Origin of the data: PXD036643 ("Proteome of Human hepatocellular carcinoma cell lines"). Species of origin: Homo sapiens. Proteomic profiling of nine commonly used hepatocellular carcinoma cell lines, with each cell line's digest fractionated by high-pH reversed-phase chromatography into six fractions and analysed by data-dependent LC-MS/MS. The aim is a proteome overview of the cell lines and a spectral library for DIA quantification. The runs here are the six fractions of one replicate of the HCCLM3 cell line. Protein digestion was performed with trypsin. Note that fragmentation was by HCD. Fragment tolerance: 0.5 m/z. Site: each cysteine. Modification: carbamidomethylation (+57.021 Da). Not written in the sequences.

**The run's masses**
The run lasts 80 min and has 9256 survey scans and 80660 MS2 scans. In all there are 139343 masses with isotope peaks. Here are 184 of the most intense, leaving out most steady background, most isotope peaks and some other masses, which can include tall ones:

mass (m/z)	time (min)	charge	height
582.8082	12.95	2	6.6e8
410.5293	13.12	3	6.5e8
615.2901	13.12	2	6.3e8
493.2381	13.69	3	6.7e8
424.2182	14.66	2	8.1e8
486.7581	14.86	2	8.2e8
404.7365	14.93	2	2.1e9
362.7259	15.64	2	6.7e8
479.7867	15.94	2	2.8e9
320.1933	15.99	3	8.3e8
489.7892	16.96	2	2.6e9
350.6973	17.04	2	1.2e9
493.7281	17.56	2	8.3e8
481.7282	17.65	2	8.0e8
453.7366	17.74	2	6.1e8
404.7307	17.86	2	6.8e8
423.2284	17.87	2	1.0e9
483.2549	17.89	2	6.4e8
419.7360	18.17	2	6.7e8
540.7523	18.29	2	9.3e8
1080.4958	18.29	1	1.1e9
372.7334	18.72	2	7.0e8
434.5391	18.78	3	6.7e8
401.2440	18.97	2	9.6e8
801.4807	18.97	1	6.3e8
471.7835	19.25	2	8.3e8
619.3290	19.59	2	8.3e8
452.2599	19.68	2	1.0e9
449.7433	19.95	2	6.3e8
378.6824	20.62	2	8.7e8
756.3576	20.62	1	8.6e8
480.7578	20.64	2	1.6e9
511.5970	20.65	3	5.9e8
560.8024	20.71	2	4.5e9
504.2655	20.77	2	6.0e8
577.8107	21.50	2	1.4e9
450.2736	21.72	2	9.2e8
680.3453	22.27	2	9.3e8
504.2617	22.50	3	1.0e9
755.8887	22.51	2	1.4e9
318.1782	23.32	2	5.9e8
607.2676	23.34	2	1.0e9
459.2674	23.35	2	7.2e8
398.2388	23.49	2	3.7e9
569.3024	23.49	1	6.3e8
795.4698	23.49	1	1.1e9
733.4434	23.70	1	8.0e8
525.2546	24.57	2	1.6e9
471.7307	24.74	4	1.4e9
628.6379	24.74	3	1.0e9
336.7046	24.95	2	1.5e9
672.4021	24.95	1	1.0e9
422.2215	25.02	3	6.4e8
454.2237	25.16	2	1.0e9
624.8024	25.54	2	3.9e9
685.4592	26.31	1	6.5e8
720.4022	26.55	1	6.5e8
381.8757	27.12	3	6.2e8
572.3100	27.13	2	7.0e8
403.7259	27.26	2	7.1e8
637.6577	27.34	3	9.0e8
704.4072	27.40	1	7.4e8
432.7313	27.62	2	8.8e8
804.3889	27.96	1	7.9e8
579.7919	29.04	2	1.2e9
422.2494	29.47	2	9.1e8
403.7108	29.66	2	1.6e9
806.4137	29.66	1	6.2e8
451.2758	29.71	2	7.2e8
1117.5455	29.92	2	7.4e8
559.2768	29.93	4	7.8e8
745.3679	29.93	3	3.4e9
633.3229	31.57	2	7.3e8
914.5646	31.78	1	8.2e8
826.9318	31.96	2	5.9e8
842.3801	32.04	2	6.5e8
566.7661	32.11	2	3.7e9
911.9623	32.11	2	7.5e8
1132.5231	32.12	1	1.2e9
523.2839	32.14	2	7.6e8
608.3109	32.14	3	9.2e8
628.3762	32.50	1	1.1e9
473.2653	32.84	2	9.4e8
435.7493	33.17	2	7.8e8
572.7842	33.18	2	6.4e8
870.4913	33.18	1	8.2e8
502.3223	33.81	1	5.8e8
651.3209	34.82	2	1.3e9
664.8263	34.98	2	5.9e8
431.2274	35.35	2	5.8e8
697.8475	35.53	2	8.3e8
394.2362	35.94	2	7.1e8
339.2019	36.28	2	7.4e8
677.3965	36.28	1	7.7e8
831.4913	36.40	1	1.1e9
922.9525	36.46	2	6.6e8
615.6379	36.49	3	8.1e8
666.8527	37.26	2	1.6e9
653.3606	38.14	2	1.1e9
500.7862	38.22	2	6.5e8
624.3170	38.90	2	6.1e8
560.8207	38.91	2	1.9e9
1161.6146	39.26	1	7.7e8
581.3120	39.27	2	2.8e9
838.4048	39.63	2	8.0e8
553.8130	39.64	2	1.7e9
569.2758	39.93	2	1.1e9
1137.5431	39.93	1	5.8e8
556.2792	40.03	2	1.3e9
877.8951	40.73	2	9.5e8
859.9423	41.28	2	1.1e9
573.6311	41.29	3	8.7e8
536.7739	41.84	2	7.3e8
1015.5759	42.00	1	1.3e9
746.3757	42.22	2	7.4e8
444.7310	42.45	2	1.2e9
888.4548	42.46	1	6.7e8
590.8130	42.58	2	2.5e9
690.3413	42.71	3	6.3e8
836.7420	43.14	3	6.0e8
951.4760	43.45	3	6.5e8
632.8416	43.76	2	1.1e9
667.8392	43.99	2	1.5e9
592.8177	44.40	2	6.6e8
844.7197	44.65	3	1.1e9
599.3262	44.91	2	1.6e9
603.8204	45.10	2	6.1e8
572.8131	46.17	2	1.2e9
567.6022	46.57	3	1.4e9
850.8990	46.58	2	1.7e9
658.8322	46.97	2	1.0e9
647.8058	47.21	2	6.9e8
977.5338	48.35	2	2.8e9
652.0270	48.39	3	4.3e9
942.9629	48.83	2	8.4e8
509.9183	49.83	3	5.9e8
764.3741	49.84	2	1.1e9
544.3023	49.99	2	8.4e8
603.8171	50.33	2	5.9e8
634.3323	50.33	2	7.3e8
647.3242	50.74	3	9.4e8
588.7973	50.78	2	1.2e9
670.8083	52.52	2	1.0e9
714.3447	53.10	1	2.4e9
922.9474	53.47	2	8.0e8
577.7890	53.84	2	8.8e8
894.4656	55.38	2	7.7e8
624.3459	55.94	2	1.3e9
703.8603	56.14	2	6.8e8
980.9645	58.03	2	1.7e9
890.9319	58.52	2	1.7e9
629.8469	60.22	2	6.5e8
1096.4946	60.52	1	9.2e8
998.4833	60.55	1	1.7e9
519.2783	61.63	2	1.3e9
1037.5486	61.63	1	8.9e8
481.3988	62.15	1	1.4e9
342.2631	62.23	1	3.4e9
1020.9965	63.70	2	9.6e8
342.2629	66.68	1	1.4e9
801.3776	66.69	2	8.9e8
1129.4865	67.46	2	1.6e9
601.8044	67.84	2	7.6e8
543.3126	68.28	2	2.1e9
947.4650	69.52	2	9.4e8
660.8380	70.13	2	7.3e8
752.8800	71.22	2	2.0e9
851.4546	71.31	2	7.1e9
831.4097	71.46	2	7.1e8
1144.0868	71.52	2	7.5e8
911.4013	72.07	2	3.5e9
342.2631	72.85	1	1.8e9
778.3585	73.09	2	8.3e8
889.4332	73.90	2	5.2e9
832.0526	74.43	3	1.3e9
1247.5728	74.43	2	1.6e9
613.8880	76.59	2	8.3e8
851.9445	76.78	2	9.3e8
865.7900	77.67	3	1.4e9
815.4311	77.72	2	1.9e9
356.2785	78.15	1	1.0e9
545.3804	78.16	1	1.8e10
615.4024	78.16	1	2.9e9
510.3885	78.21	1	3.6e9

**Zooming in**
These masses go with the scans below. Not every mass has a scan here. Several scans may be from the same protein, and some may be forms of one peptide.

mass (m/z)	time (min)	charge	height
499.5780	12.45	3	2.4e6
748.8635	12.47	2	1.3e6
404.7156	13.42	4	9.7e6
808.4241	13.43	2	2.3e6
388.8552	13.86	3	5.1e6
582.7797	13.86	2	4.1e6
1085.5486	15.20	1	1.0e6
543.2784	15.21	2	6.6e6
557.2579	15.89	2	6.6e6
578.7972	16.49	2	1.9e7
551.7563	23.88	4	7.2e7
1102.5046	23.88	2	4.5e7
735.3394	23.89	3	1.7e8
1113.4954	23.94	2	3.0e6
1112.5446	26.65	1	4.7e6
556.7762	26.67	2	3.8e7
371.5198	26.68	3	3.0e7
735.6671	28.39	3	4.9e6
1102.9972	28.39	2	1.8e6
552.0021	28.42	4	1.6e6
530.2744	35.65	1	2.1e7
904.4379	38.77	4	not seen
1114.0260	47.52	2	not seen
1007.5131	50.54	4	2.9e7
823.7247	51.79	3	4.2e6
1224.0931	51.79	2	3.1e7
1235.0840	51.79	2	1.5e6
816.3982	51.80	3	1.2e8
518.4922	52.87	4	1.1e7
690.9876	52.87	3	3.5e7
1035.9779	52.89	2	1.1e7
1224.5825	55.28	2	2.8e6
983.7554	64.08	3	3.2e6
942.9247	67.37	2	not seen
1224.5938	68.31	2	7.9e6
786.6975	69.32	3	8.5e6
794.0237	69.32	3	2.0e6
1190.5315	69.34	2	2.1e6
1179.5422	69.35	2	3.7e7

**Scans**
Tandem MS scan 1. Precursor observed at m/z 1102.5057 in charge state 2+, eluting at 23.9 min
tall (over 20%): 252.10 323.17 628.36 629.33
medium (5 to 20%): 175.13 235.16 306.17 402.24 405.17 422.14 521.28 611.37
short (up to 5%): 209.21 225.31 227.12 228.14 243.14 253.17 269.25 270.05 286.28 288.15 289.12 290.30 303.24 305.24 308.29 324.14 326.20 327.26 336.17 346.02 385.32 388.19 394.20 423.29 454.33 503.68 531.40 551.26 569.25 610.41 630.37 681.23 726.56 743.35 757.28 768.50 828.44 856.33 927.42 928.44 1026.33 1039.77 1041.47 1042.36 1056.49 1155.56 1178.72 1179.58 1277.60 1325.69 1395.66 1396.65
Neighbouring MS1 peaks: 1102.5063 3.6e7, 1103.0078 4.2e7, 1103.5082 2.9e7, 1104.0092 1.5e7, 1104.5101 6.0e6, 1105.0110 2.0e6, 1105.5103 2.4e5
Peptide matches:
- NHAVVCQGCHNAIDPEVQR [very high, 99%]
From: Testin (TES, Q9UGI8)
Labelled peaks:
y1 +R 175.13
y2 +Q 303.24
y3 +V 402.24
y5 +PE 628.36
y6 +D 743.35
y8 +AI 927.42
y9 +N 1041.47
y10 +H 1178.72
y12 +GC 1395.66
b2 +NH 252.10
b3 +A 323.17
b4 +V 422.14
b5 +V 521.28
b9 1026.33
y2-NH3 286.28
y3-NH3 385.32
y5-NH3 611.37
b2-NH3 235.16
b3-H2O 305.24
b3-NH3 306.17
b4-NH3 405.17
b4 isotope 423.29
y5 isotope 629.33
y8 isotope 928.44
y10 isotope 1179.58
y12 isotope 1396.65

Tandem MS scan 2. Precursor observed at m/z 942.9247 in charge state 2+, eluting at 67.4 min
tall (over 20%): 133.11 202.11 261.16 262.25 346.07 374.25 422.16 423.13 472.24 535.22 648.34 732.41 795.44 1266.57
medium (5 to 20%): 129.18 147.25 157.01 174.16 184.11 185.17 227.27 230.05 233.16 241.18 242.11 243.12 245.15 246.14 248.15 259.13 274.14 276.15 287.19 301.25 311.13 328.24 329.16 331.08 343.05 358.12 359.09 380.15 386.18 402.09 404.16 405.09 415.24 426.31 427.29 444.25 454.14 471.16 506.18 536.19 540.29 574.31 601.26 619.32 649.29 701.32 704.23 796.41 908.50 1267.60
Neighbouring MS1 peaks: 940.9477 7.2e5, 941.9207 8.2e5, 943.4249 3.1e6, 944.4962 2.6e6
Peptide matches:
- NSGSCLGGDEIFLLCDK [very high, 99%]
From: Transcription factor p65 (RELA, Q04206)
Labelled peaks:
y1 +K 147.25
y2 +D 262.25
y3 +C 422.16
y4 +L 535.22
y5 +L 648.34
y6 +F 795.44
y7 +I 908.50
y11 1266.57
b2 +NS 202.11
b3 +G 259.13
b4 +S 346.07
b5 +C 506.18
b6 +L 619.32
y1-H2O 129.18
y2-NH3 245.15
y3-H2O 404.16
b2-H2O 184.11
b3-H2O 241.18
b6-H2O 601.26
a2 174.16
y3 isotope 423.13
y4 isotope 536.19
y5 isotope 649.29
y6 isotope 796.41
y11 isotope 1267.60

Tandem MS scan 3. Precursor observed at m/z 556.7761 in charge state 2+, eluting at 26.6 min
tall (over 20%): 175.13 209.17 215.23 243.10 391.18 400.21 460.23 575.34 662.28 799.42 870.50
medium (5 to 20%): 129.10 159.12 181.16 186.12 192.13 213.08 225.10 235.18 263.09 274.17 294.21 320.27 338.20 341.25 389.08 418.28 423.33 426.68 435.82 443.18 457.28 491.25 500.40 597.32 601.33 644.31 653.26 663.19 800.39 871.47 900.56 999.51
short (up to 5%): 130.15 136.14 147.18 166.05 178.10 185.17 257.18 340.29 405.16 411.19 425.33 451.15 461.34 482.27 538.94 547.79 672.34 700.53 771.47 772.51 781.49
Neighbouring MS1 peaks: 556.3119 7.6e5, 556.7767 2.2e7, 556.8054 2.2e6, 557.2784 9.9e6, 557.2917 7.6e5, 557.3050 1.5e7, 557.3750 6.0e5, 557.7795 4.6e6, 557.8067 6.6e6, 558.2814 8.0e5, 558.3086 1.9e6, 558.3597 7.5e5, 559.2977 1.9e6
Peptide matches:
- LEAHSDWVR [very high, 99%]
From: Protein SEC13 homolog (SEC13, P55735)
Labelled peaks:
y1 +R 175.13
y2 +V 274.17
y3 +W 460.23
y4 +D 575.34
y5 +S 662.28
y6 +H 799.42
y6++ 400.21
y7 +A 870.50
y7++ 435.82
y8 +E 999.51
y8++ 500.40
b2 +LE 243.10
b4 +AH 451.15
b6 +SD 653.26
y2-NH3 257.18
y3-NH3 443.18
y5-H2O 644.31
y6-H2O 781.49
y6-H2O++ 391.18
y7-H2O++ 426.68
y8-H2O++ 491.25
b2-H2O 225.10
a2 215.23
precursor-H2O++ 547.79
W immonium 159.12
y3 isotope 461.34
y5 isotope 663.19
y6 isotope 800.39
y7 isotope 871.47

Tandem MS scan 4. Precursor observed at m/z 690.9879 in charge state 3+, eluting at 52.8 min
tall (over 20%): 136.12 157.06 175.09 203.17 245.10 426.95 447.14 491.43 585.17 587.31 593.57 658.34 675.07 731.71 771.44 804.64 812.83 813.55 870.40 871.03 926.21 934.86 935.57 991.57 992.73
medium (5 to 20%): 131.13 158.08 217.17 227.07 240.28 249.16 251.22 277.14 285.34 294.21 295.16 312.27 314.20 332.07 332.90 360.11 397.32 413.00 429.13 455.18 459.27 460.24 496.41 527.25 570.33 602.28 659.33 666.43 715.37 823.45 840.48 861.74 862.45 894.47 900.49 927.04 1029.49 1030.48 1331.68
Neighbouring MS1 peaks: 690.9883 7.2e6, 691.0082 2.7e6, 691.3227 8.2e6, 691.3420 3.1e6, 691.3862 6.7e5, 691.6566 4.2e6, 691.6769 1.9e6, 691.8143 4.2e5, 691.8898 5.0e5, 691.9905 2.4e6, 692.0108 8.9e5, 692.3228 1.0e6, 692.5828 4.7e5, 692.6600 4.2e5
Peptide matches:
- SDEDYLYREELAQFHR [very high, 99%]
From: NADPH--cytochrome P450 reductase (POR, P16435)
Labelled peaks:
y1 +R 175.09
y2 +H 312.27
y3 +F 459.27
y4 +Q 587.31
y5 +A 658.34
y6 +L 771.44
y7 +E 900.49
y8 +E 1029.49
y9++ +R 593.57
y10++ +Y 675.07
y11++ +L 731.71
y12++ +Y 812.83
y13++ +D 870.40
y14++ +E 934.86
y15++ +D 992.73
b2 +SD 203.17
b3 +E 332.07
b4 +D 447.14
y2-NH3 295.16
y4-NH3 570.33
y10-NH3 1331.68
b3-H2O 314.20
b4-H2O 429.13
y1-H2O or y2++ 157.06
y2-H2O or y4++ 294.21
Y immonium 136.12
y5 isotope 659.33
y8 isotope 1030.48

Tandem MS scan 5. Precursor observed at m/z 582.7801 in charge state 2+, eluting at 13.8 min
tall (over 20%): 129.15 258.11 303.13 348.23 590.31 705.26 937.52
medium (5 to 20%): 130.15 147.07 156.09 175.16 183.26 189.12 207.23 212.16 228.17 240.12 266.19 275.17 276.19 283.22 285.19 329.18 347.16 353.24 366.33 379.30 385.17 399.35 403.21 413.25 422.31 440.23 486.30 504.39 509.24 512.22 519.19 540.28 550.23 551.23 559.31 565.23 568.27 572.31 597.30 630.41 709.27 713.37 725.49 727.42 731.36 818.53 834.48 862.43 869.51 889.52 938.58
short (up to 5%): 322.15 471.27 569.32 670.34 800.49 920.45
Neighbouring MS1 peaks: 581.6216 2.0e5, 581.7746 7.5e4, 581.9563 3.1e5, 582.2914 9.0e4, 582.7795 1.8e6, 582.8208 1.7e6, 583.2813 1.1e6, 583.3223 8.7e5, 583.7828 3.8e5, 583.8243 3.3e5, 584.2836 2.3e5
Peptide matches:
- SSTALHQHHF [very high, 99%]
From: LIM domain-containing protein 1 (LIMD1, Q9UGP4)
Labelled peaks:
y2 +HF 303.13
y3 +H 440.23
y4 +Q 568.27
y5 +H 705.26
y5++ 353.24
y6 +L 818.53
y7 +A 889.52
b2 +SS 175.16
b4 +TA 347.16
b6 +LH 597.30
b7 +Q 725.49
b8 +H 862.43
y2-H2O 285.19
y4-H2O 550.23
y4-NH3 551.23
b3-H2O 258.11
b4-H2O 329.18
a2 147.07
a8 834.48

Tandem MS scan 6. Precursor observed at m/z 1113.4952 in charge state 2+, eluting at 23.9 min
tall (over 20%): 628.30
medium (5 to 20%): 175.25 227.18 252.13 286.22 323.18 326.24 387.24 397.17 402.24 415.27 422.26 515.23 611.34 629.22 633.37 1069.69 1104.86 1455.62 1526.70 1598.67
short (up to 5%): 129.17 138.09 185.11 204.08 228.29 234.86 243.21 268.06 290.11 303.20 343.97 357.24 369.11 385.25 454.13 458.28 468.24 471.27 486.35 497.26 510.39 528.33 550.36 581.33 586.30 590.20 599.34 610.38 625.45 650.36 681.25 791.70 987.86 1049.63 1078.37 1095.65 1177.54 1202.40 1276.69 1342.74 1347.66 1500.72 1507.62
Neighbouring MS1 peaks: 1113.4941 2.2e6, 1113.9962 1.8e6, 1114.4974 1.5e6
Peptide matches: no confident match

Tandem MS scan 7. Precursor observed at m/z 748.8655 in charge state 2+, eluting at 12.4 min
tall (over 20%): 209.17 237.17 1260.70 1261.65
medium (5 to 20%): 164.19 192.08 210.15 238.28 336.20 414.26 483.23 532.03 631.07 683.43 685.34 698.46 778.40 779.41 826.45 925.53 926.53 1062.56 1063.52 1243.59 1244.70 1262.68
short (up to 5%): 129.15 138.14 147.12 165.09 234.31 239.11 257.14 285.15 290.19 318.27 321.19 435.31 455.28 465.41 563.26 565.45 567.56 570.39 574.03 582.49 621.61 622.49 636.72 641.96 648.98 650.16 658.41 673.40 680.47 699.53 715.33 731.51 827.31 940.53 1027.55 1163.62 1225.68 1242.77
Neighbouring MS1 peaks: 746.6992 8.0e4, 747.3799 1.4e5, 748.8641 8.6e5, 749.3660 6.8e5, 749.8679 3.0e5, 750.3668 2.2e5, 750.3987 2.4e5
Peptide matches:
- HVPTHFSQQNSSK [very high, 99%]
From: Zinc finger protein AEBP2 (AEBP2, Q6ZN18)
Labelled peaks:
y1 +K 147.12
y2 +S 234.31
y3 +S 321.19
y5 +QN 563.26
y7 +SQ 778.40
y8 +F 925.53
y10 +TH 1163.62
y10++ 582.49
y11 +P 1260.70
y11++ 631.07
y12++ +V 680.47
b2 +HV 237.17
y1-H2O 129.15
y6-H2O 673.40
y11-NH3 1243.59
a2 209.17
y9++ or b9++ 532.03
y8 isotope 926.53
y11-NH3 isotope 1244.70
y11 isotope 1261.65

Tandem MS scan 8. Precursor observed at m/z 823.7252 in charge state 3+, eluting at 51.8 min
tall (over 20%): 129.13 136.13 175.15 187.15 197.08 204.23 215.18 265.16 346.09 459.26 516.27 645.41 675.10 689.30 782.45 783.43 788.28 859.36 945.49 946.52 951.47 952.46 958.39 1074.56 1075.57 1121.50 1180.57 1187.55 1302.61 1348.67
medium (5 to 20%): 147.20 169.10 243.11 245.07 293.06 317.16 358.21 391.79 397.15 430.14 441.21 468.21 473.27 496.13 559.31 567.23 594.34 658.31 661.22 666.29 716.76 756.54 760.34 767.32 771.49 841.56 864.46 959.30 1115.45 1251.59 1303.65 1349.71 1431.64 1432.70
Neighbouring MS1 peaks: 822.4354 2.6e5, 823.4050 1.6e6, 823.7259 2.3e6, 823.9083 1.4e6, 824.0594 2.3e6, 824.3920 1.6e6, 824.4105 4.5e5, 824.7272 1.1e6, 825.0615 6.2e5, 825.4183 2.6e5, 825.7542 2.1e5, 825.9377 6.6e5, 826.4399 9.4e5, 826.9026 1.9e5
Peptide matches:
- YESGDHVAVYPANDSALVNQLGK + a sodium ion in place of a proton (+21.982 Da) (site open) [high, 90%]
From: NADPH--cytochrome P450 reductase (POR, P16435)
Labelled peaks:
y2 +GK 204.23
y3 +L 317.16
y5 +NQ 559.31
y6 +V 658.31
y7 +L 771.49
y11 1180.57
y12 +A 1251.59
y13 +P 1348.67
y13++ 675.10
y14++ +Y 756.54
y16++ +AV 841.56
b2 +YE 293.06
b6 689.30
b7 +V 788.28
b8 +A 859.36
b8++ 430.14
b9 +V 958.39
b10 +Y 1121.50
b12++ +PA 645.41
y1-H2O 129.13
a2 265.16
a6 661.22
a7 760.34
y1 or b2++ 147.20
Y immonium 136.13
b9 isotope 959.30
y13 isotope 1349.71

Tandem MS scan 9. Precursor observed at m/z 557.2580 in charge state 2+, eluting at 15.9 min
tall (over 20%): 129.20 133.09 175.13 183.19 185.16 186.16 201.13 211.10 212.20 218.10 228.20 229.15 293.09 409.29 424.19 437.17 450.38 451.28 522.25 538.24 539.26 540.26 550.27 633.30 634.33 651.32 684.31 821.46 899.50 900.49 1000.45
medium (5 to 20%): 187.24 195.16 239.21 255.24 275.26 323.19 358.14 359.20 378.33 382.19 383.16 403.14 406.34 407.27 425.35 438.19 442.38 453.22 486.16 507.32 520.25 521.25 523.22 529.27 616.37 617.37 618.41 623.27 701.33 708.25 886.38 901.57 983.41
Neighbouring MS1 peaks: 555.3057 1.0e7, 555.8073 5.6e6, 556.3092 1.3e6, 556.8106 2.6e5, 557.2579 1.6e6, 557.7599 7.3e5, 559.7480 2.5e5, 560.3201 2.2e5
Peptide matches:
- INNAHTIGCN [very high, 99%]
From: Protein SEC13 homolog (SEC13, P55735)
Labelled peaks:
y1 +N 133.09
y2 +C 293.09
y6 701.33
y8 +NA 886.38
y9 +N 1000.45
b2 +IN 228.20
b5 +NAH 550.27
b6 +T 651.32
b8 +IG 821.46
y6-NH3 684.31
y9-NH3 983.41
b2-NH3 211.10
b6-H2O 633.30
a5 522.25

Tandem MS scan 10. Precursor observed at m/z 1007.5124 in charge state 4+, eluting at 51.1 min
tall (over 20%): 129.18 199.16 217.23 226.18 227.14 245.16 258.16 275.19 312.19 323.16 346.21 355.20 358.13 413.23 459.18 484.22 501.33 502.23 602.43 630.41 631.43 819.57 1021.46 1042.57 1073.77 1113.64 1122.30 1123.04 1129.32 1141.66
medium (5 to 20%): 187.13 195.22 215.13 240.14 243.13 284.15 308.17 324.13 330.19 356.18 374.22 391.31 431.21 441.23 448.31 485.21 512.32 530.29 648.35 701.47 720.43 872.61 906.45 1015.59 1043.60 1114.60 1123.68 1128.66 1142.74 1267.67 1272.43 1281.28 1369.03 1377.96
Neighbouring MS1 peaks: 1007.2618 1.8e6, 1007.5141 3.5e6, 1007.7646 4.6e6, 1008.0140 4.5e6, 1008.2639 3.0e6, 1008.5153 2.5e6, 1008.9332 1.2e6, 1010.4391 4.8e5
Peptide matches:
- LTDELAPPKPPLPEGEVPPPRPPPPEEKDEEFPEQK isolated at M+1 [low, 40%]
From: Vinculin (VCL, P18206), if the peptide is right
Labelled peaks:
y2 +QK 275.19
y4 +PE 501.33
y5 +F 648.35
y7 +EE 906.45
y8 +D 1021.46
y18++ 1073.77
y19++ +P 1122.30
y24++ 1377.96
b2 +LT 215.13
b3 +D 330.19
b4 +E 459.18
y2-NH3 258.16
y4-NH3 484.22
y5-H2O 630.41
b3-H2O 312.19
b4-H2O 441.23
b11-H2O 1141.66
a2 187.13
a4 431.21
y4 isotope 502.23
b11-H2O isotope 1142.74

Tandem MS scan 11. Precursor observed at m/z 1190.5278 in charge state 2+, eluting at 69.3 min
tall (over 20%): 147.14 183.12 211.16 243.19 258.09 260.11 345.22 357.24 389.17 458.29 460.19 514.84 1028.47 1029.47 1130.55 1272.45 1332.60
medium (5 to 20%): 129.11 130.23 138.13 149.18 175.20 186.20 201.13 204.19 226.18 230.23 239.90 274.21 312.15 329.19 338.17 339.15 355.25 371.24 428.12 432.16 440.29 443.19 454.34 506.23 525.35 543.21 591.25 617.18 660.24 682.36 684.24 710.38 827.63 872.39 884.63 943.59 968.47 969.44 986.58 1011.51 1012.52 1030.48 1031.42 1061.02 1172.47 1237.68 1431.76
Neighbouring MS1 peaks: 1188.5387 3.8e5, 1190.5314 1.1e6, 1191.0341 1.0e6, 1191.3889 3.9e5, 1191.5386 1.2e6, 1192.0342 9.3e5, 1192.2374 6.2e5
Peptide matches:
- MQEAMTQEVSDVFSDTTTPIK and a sodium ion in place of a proton (+21.982 Da), position not fixed by the fragments [high, 90%]
From: Vinculin (VCL, P18206)
Labelled peaks:
y1 +K 147.14
y3 +PI 357.24
y4 +T 458.29
y6 +TT 660.24
y10 1130.55
y12 +SD 1332.60
y13 +V 1431.76
y19++ 1061.02
b3 +MQE 389.17
b4 +A 460.19
b5 +M 591.25
y1-H2O 129.11
y3-H2O 339.15
y4-H2O 440.29
b4-NH3 443.19
a4 432.16
y2-NH3 or b2-NH3 243.19
b2 or y2 260.11

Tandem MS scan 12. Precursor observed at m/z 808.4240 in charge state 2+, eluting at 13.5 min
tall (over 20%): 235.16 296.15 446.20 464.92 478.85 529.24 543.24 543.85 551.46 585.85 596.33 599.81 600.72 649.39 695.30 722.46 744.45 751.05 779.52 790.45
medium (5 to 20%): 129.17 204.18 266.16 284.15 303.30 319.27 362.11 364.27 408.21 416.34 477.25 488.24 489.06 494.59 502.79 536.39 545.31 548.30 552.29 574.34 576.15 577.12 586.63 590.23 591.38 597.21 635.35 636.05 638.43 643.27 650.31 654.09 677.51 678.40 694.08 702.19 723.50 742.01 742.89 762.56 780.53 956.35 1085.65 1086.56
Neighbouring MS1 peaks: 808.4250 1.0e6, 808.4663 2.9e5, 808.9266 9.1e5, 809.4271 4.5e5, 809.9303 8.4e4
Peptide matches:
- DPPHRPHPHELVGK [very high, 99%]
From: Transcription factor p65 (RELA, Q04206)
Labelled peaks:
y2 +GK 204.18
y3 +V 303.30
y4 +L 416.34
y5 +E 545.31
y7 +PH 779.52
y11++ 654.09
y13++ +PP 751.05
y1-H2O 129.17
y7 isotope 780.53

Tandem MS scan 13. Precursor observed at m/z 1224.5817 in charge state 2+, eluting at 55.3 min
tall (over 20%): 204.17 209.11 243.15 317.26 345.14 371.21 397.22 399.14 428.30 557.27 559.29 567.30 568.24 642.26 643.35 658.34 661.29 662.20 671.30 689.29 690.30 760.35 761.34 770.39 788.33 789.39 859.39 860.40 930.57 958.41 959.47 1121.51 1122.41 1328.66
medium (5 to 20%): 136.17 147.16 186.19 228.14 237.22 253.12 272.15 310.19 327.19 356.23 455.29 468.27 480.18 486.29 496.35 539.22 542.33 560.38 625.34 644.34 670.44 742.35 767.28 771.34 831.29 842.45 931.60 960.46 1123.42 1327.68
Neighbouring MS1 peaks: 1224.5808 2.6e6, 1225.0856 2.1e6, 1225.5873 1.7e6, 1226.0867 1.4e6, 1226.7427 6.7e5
Against scan 8, this peptide measures about 21.00 Da lighter. Shared peaks include that scan's b7, b8, b9, b10, y2, y3, y5 and y6. Shifted by that mass: scan 8's y13 to 1327.68.
Peptide matches:
- YESGDHVAVYPAN[Deamidated]DSALVNQLGK [moderate, 70%]
From: NADPH--cytochrome P450 reductase (POR, P16435), if the peptide is right
Labelled peaks:
y1 +K 147.16
y2 +G 204.17
y3 +L 317.26
y5 +NQ 559.29
y6 +V 658.34
y8 +AL 842.45
y13 1327.68
b6 689.29
b7 +V 788.33
b8 +A 859.39
b9 +V 958.41
b10 +Y 1121.51
y2-H2O 186.19
y4-NH3 428.30
y5-NH3 542.33
b6-H2O 671.30
b7-H2O 770.39
a6 661.29
a7 or b14++ 760.35
a8 or y16++ 831.29
y5 isotope 560.38
b9 isotope 959.47

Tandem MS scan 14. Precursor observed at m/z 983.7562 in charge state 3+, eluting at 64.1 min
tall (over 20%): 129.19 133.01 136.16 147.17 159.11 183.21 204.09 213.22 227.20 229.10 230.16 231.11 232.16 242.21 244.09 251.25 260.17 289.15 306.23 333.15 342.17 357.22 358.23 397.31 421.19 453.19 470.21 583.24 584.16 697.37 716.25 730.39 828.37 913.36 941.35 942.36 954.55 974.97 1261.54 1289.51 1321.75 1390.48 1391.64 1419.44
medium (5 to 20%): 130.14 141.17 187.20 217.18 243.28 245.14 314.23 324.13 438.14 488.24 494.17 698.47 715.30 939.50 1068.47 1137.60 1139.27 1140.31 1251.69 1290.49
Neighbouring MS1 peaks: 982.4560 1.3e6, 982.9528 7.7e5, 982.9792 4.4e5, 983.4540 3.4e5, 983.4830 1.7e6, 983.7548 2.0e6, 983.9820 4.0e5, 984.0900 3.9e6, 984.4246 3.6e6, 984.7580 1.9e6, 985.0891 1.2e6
Peptide matches:
- CAGCDELIFSNEYTQAENQNWHLK and a sodium ion in place of a proton (+21.982 Da), position not fixed by the fragments [high, 90%]
From: Testin (TES, Q9UGI8)
Labelled peaks:
y1 +K 147.17
y2 +L 260.17
y3 +H 397.31
y4 +W 583.24
y5 +N 697.37
y7 +NQ 939.50
y7++ 470.21
y8 +E 1068.47
b2 +CA 232.16
b3 +G 289.15
b6 +CD[Cation:Na]E 715.30
b7 +L 828.37
b11 1289.51
y1-H2O 129.19
y2-H2O 242.21
a1 133.01
a2 204.09
a4 421.19
a8 913.36
a11 1261.54
b8 or b16++ 941.35
Y immonium 136.16
W immonium 159.11
b11 isotope 1290.49

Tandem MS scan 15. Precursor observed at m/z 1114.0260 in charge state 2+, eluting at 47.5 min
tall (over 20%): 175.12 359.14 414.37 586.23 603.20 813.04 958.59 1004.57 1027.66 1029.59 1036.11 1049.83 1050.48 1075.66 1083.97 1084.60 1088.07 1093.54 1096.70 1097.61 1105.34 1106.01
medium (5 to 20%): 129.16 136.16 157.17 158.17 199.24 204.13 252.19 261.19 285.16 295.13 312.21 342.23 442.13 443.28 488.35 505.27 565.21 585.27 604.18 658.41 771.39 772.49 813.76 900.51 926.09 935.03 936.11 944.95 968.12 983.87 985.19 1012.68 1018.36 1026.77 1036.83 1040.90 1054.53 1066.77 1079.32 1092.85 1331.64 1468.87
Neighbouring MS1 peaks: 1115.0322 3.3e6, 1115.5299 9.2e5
Against scan 4, the neutral mass is about 156.10 Da heavier. Shared peaks include that scan's y1, y2, y5, y6, y7, y8, y12++ and y14++. Moved by the same mass: that scan's b2 to 359.14 (b3 here), b4 to 603.20 (b5 here).
Peptide matches:
- RSDEDYLYREELAQFHR [very high, 99%]
From: NADPH--cytochrome P450 reductase (POR, P16435)
Labelled peaks:
y1 +R 175.12
y2 +H 312.21
y5 +AQF 658.41
y6 +L 771.39
y7 +E 900.51
y8 +E 1029.59
y12++ 813.04
y14++ +ED 935.03
y16++ +SD 1036.11
b3 +RSD 359.14
b5 +ED 603.20
b15++ 958.59
y1-H2O 157.17
y2-NH3 295.13
y10-NH3 1331.64
y14-H2O++ 926.09
b3-NH3 342.23
b5-H2O 585.27
b5-NH3 586.23
a1 129.16
precursor-H2O++ 1105.34
precursor-NH3++ 1106.01
Y immonium 136.16
b5 isotope 604.18

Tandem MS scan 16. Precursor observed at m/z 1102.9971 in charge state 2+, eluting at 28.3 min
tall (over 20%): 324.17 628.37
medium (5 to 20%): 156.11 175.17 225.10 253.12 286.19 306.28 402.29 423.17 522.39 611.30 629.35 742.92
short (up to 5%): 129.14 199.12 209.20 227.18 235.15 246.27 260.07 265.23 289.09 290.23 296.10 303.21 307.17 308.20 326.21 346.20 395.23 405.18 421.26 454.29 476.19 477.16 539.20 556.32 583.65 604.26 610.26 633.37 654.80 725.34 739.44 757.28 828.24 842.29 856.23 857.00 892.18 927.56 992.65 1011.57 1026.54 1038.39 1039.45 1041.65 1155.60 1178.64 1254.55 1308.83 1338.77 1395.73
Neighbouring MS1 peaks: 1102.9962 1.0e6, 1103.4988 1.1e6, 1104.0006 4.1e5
Against scan 1, the neutral mass is about 0.98 Da heavier. Recurring here: scan 1's y1, y2, y3, y5, y8, y9, y10 and y12.
Peptide matches:
- N[Deamidated]HAVVCQGCHNAIDPEVQR [very high, 98%]
From: Testin (TES, Q9UGI8)
Labelled peaks:
y1 +R 175.17
y2 +Q 303.21
y3 +V 402.29
y5 +PE 628.37
y8 +AID 927.56
y9 +N 1041.65
y10 +H 1178.64
y11 +C 1338.77
y12 +G 1395.73
b2 +N[Deamidated]H 253.12
b3 +A 324.17
b4 +V 423.17
b5 +V 522.39
y2-NH3 286.19
y5-NH3 611.30
y6-H2O 725.34
b2-H2O 235.15
b3-H2O 306.28
b4-H2O 405.18
a2 225.10
a3 296.10
a4 395.23
y5 isotope 629.35

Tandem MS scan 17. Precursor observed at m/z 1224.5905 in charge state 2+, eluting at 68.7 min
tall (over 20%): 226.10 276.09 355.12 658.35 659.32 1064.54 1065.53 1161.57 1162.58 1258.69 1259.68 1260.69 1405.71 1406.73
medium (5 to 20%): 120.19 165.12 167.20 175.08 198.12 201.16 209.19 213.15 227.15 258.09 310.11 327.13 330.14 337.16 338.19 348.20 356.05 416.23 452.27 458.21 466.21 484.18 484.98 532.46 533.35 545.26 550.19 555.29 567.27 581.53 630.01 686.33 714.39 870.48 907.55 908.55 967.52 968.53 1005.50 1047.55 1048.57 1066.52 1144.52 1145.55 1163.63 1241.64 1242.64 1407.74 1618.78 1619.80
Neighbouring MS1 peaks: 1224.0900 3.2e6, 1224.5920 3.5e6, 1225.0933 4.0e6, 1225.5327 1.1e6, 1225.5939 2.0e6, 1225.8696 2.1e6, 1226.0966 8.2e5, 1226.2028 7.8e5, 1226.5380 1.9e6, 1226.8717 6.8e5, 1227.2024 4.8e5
Peptide matches:
- EAFQPQEPDFPPPPPDLEQLR isolated at M+1 [low, 40%]
- EAFQPQ[Deamidated]EPDFPPPPPDLEQLR [very low, 15%]
From: Vinculin (VCL, P18206), if the peptide is right
Labelled peaks, assuming the first:
y1 +R 175.08
y3 +QL 416.23
y5 +LE 658.35
y7 +PD 870.48
y8 +P 967.52
y9 +P 1064.54
y10 +P 1161.57
y10++ 581.53
y11 +P 1258.69
y11++ 630.01
y12 +F 1405.71
b2 +EA 201.16
b3 +F 348.20
y9-NH3 1047.55
y10-NH3 1144.52
y11-NH3 1241.64
b3-H2O 330.14
b4-H2O 458.21
b5-H2O 555.29
F immonium 120.19
y5 isotope 659.32
y10-NH3 isotope 1145.55

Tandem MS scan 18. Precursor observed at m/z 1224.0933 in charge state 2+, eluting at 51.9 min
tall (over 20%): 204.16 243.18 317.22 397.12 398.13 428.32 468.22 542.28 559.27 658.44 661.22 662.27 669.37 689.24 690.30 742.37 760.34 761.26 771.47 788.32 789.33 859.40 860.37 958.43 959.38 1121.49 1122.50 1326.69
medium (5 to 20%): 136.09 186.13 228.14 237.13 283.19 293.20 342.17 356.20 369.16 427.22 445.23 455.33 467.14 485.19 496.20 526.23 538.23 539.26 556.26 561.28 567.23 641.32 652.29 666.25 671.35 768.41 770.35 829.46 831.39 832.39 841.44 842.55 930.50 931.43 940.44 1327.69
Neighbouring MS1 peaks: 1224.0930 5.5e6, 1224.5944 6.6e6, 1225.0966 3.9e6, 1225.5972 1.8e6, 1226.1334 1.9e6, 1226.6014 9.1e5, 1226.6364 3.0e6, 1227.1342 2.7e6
Relative to scan 8, this peptide measures about 21.98 Da lighter. Recurring here: that scan's b8, b9, b10, y2, y3, y5, y6 and y7. Moved by the same mass: that scan's y13 to 1326.69.
Peptide matches:
- YESGDHVAVYPANDSALVNQLGK [very high, 99%]
From: NADPH--cytochrome P450 reductase (POR, P16435)
Labelled peaks:
y2 +GK 204.16
y3 +L 317.22
y4 +Q 445.23
y5 +N 559.27
y6 +V 658.44
y7 +L 771.47
y8 +A 842.55
y13 1326.69
b2 +YE 293.20
b6 689.24
b7 +V 788.32
b8 +A 859.40
b9 +V 958.43
b10 +Y 1121.49
y2-H2O 186.13
y4-H2O 427.22
y4-NH3 428.32
y5-NH3 542.28
y6-NH3 641.32
b6-H2O 671.35
b7-H2O 770.35
b8-H2O 841.44
b9-H2O 940.44
a6 661.22
a8 831.39
a9 930.50
b6 isotope 690.30
b7 isotope 789.33
b8 isotope 860.37
b9 isotope 959.38
b10 isotope 1122.50
y13 isotope 1327.69

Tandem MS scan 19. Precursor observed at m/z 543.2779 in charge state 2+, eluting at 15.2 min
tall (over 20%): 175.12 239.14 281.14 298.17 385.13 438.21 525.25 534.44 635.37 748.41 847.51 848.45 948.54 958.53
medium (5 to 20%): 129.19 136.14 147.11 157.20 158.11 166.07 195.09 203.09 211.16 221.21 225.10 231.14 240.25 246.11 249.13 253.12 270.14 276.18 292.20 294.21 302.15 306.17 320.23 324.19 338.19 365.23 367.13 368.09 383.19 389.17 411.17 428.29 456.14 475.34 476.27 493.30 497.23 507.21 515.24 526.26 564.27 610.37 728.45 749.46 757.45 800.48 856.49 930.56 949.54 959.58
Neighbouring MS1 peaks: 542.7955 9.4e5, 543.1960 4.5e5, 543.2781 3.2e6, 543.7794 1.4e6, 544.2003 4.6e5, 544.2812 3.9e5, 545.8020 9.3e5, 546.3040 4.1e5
Peptide matches:
- HTVLAASCAR [very high, 99%]
From: Protein THEM6 (THEM6, Q8WUY1)
Labelled peaks:
y1 +R 175.12
y2 +A 246.11
y4 +SC 493.30
y5 +A 564.27
y6 +A 635.37
y7 +L 748.41
y8 +V 847.51
y9 +T 948.54
b2 +HT 239.14
b3 +V 338.19
y1-H2O 157.20
y3-NH3 389.17
y9-H2O 930.56
b2-H2O 221.21
b3-H2O 320.23
a2 211.16
precursor-H2O++ 534.44
y7 isotope 749.46
y8 isotope 848.45
y9 isotope 949.54

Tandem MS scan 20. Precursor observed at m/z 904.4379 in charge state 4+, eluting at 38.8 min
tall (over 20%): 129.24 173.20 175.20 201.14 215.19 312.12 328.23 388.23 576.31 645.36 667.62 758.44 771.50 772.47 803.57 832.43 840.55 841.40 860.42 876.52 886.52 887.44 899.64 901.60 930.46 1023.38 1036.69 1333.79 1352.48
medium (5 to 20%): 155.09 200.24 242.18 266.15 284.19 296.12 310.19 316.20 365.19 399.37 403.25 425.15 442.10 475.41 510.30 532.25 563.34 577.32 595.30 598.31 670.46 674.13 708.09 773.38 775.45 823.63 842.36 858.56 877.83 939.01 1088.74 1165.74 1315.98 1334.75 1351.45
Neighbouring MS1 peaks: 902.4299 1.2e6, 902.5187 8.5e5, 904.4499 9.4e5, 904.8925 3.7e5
Peptide matches:
- TVDPTEAAQAGGLDEDGKGPEQN[Deamidated]PAEHKPSVIVTR [low, 60%]
- TVDPTEAAQAGGLDEDGKGPEQ[Deamidated]NPAEHKPSVIVTR [very low, 10%]
From: Mitotic deacetylase-associated SANT domain protein (MIDEAS, Q6PJG2), if the peptide is right
Labelled peaks, assuming the first:
y1 +R 175.20
y7 771.50
y8 +K 899.64
y9 +H 1036.69
y10 +E 1165.74
y12 +PA 1333.79
y12++ 667.62
y17++ 930.46
y19++ +GK 1023.38
b2 +TV 201.14
b3 +D 316.20
a2 173.20
y7 isotope 772.47
y12 isotope 1334.75

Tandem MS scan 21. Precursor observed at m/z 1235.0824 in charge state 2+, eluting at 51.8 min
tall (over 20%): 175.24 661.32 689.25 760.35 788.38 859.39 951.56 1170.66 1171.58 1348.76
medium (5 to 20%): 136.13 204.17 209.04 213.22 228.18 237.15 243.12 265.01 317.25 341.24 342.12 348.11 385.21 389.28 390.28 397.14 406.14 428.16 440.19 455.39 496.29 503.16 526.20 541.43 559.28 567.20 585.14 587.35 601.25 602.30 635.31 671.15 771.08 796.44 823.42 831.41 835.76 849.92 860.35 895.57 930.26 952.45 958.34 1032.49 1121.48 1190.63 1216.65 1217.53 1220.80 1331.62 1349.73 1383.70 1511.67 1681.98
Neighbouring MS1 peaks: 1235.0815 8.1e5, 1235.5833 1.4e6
Peptide matches:
- YESGDHVAVYPANDSALVNQLGK with a sodium ion in place of a proton (+21.982 Da) (unlocalised) [low, 40%]
From: NADPH--cytochrome P450 reductase (POR, P16435), if the peptide is right
Labelled peaks:
y2 +GK 204.17
y3 +L 317.25
y5 +NQ 559.28
y13 1348.76
y14 +Y 1511.67
y16 +AV 1681.98
b6 689.25
b7 +V 788.38
b8 +A 859.39
b9 +V 958.34
b10 +Y 1121.48
b16++ 849.92
y4-NH3 428.16
y5-H2O 541.43
y13-NH3 1331.62
b6-H2O 671.15
a2 265.01
a6 661.32
a7 760.35
a8 831.41
a11 1190.63
b8 isotope 860.35
y13 isotope 1349.73

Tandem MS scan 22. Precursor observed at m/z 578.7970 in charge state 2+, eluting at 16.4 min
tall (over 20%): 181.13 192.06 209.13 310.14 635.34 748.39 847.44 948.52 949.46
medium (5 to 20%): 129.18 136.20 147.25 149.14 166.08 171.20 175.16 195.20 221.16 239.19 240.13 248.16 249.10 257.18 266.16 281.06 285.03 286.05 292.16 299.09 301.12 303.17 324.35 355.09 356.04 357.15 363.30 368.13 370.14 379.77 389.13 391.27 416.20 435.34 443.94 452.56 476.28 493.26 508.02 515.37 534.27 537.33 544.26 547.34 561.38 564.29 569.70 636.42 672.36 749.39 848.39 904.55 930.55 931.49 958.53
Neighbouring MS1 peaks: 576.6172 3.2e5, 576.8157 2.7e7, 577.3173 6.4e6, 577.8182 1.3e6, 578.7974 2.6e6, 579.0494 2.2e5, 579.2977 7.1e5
Against scan 19, the neutral mass is about 71.04 Da heavier. Shared peaks include scan 19's y1, y4, y5, y6, y7, y8 and y9. Shifted by that mass: scan 19's b2 to 310.14 (b3 here).
Peptide matches:
- AHTVLAASCAR [very high, 99%]
From: Protein THEM6 (THEM6, Q8WUY1)
Labelled peaks:
y1 +R 175.16
y4 +SCA 493.26
y5 +A 564.29
y6 +A 635.34
y7 +L 748.39
y8 +V 847.44
y9 +T 948.52
b2 +AH 209.13
b3 +T 310.14
y4-NH3 476.28
y5-NH3 547.34
y9-H2O 930.55
b3-H2O 292.16
b4-H2O 391.27
a2 181.13
precursor-H2O++ 569.70
y6 isotope 636.42
y7 isotope 749.39
y8 isotope 848.39
y9 isotope 949.46

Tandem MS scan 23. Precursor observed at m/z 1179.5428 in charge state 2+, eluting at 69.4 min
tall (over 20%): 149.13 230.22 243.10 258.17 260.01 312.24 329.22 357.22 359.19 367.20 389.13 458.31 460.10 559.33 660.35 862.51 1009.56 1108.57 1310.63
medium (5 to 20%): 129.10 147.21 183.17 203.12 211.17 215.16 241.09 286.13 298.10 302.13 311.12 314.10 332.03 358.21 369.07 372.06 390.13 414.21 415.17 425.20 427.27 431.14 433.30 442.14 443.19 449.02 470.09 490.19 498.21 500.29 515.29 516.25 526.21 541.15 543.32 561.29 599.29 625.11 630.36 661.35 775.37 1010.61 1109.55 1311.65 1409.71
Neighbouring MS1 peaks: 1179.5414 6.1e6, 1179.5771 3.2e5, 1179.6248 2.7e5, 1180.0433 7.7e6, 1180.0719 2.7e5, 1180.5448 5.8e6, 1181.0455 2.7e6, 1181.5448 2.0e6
Compared with scan 11, this peptide measures about 21.97 Da lighter. Recurring here: that scan's b3, b4, y1, y3, y4 and y6. Moved by the same mass: that scan's y10 to 1108.57, y12 to 1310.63, y13 to 1409.71.
Peptide matches:
- MQEAMTQEVSDVFSDTTTPIK [very high, 98%]
From: Vinculin (VCL, P18206)
Labelled peaks:
y1 +K 147.21
y3 +PI 357.22
y4 +T 458.31
y5 +T 559.33
y6 +T 660.35
y7 +D 775.37
y8 +S 862.51
y9 +F 1009.56
y10 +V 1108.57
y12 +SD 1310.63
y13 +V 1409.71
b2 +MQ 260.01
b3 +E 389.13
b4 +A 460.10
y1-H2O 129.10
b2-NH3 243.10
b3-NH3 372.06
b4-H2O 442.14
b4-NH3 443.19
y3 isotope 358.21
b3 isotope 390.13
y6 isotope 661.35
y9 isotope 1010.61
y10 isotope 1109.55
y12 isotope 1311.65

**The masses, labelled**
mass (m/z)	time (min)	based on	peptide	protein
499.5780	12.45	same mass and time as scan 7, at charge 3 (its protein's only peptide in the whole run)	HVPTHFSQQNSSK	AEBP2 (rests on one peptide)
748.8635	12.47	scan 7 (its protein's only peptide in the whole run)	HVPTHFSQQNSSK	AEBP2 (rests on one peptide)
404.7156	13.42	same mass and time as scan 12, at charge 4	DPPHRPHPHELVGK	RELA
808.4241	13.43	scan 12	DPPHRPHPHELVGK	RELA
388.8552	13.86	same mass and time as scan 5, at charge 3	SSTALHQHHF	LIMD1
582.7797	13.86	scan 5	SSTALHQHHF	LIMD1
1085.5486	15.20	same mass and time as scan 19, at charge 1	HTVLAASCAR	THEM6
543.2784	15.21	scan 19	HTVLAASCAR	THEM6
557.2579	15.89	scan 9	INNAHTIGCN	SEC13
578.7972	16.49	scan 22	AHTVLAASCAR	THEM6
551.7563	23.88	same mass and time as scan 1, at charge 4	NHAVVCQGCHNAIDPEVQR	TES
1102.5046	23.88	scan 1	NHAVVCQGCHNAIDPEVQR	TES
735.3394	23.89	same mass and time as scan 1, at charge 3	NHAVVCQGCHNAIDPEVQR	TES
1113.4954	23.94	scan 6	unknown	-
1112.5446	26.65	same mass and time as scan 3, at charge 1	LEAHSDWVR	SEC13
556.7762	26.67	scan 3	LEAHSDWVR	SEC13
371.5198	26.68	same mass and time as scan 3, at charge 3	LEAHSDWVR	SEC13
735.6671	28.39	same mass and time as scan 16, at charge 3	N[Deamidated]HAVVCQGCHNAIDPEVQR	TES
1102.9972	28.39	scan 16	N[Deamidated]HAVVCQGCHNAIDPEVQR	TES
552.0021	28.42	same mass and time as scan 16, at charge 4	N[Deamidated]HAVVCQGCHNAIDPEVQR	TES
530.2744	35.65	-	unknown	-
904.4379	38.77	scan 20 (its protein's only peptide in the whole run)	TVDPTEAAQAGGLDEDGKGPEQN[Deamidated]PAEHKPSVIVTR (uncertain)	MIDEAS, if the peptide is right (rests on one peptide)
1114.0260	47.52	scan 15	RSDEDYLYREELAQFHR	POR
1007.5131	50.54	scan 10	LTDELAPPKPPLPEGEVPPPRPPPPEEKDEEFPEQK isolated at M+1 (only a guess)	VCL, if the peptide is right
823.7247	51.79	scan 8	YESGDHVAVYPANDSALVNQLGK plus a sodium ion in place of a proton (+21.982 Da), site not determined	POR
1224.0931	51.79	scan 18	YESGDHVAVYPANDSALVNQLGK	POR
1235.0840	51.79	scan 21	YESGDHVAVYPANDSALVNQLGK with a sodium ion in place of a proton (+21.982 Da); the site is not settled (only a guess)	POR, if the peptide is right
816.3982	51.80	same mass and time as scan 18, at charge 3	YESGDHVAVYPANDSALVNQLGK	POR
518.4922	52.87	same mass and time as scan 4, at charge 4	SDEDYLYREELAQFHR	POR
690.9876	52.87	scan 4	SDEDYLYREELAQFHR	POR
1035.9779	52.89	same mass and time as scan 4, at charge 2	SDEDYLYREELAQFHR	POR
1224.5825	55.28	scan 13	YESGDHVAVYPAN[Deamidated]DSALVNQLGK (uncertain)	POR, if the peptide is right
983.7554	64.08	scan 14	CAGCDELIFSNEYTQAENQNWHLK and a sodium ion in place of a proton (+21.982 Da), position not fixed by the fragments	TES
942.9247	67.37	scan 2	NSGSCLGGDEIFLLCDK	RELA
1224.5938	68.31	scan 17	EAFQPQEPDFPPPPPDLEQLR isolated at M+1 (only a guess)	VCL, if the peptide is right
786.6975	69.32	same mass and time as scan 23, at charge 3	MQEAMTQEVSDVFSDTTTPIK	VCL
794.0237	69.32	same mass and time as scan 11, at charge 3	MQEAMTQEVSDVFSDTTTPIK plus a sodium ion in place of a proton (+21.982 Da), site not determined	VCL
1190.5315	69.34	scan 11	MQEAMTQEVSDVFSDTTTPIK, carrying a sodium ion in place of a proton (+21.982 Da) at an undetermined site	VCL
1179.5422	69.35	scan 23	MQEAMTQEVSDVFSDTTTPIK	VCL

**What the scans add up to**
- Scans 1, 14 and 16: 2 peptides of Testin (TES, Q9UGI8). These scans cover residues 301-324 and 356-374 of its 421 residues.
- Scans 2 and 12: 2 peptides of Transcription factor p65 (RELA, Q04206). These scans cover residues 80-93 and 202-218 of its 551 residues.
- Scans 3 and 9: 2 peptides of Protein SEC13 homolog (SEC13, P55735). These scans cover residues 145-154 and 208-216 of its 322 residues.
- Scans 4, 8, 15 and 18: 3 peptides of NADPH--cytochrome P450 reductase (POR, P16435). These scans cover residues 314-336 and 568-584 of its 677 residues. Scans 13 and 21 may belong here too.
- Scans 19 and 22: 2 peptides of Protein THEM6 (THEM6, Q8WUY1). These scans cover residues 96-106 of its 208 residues.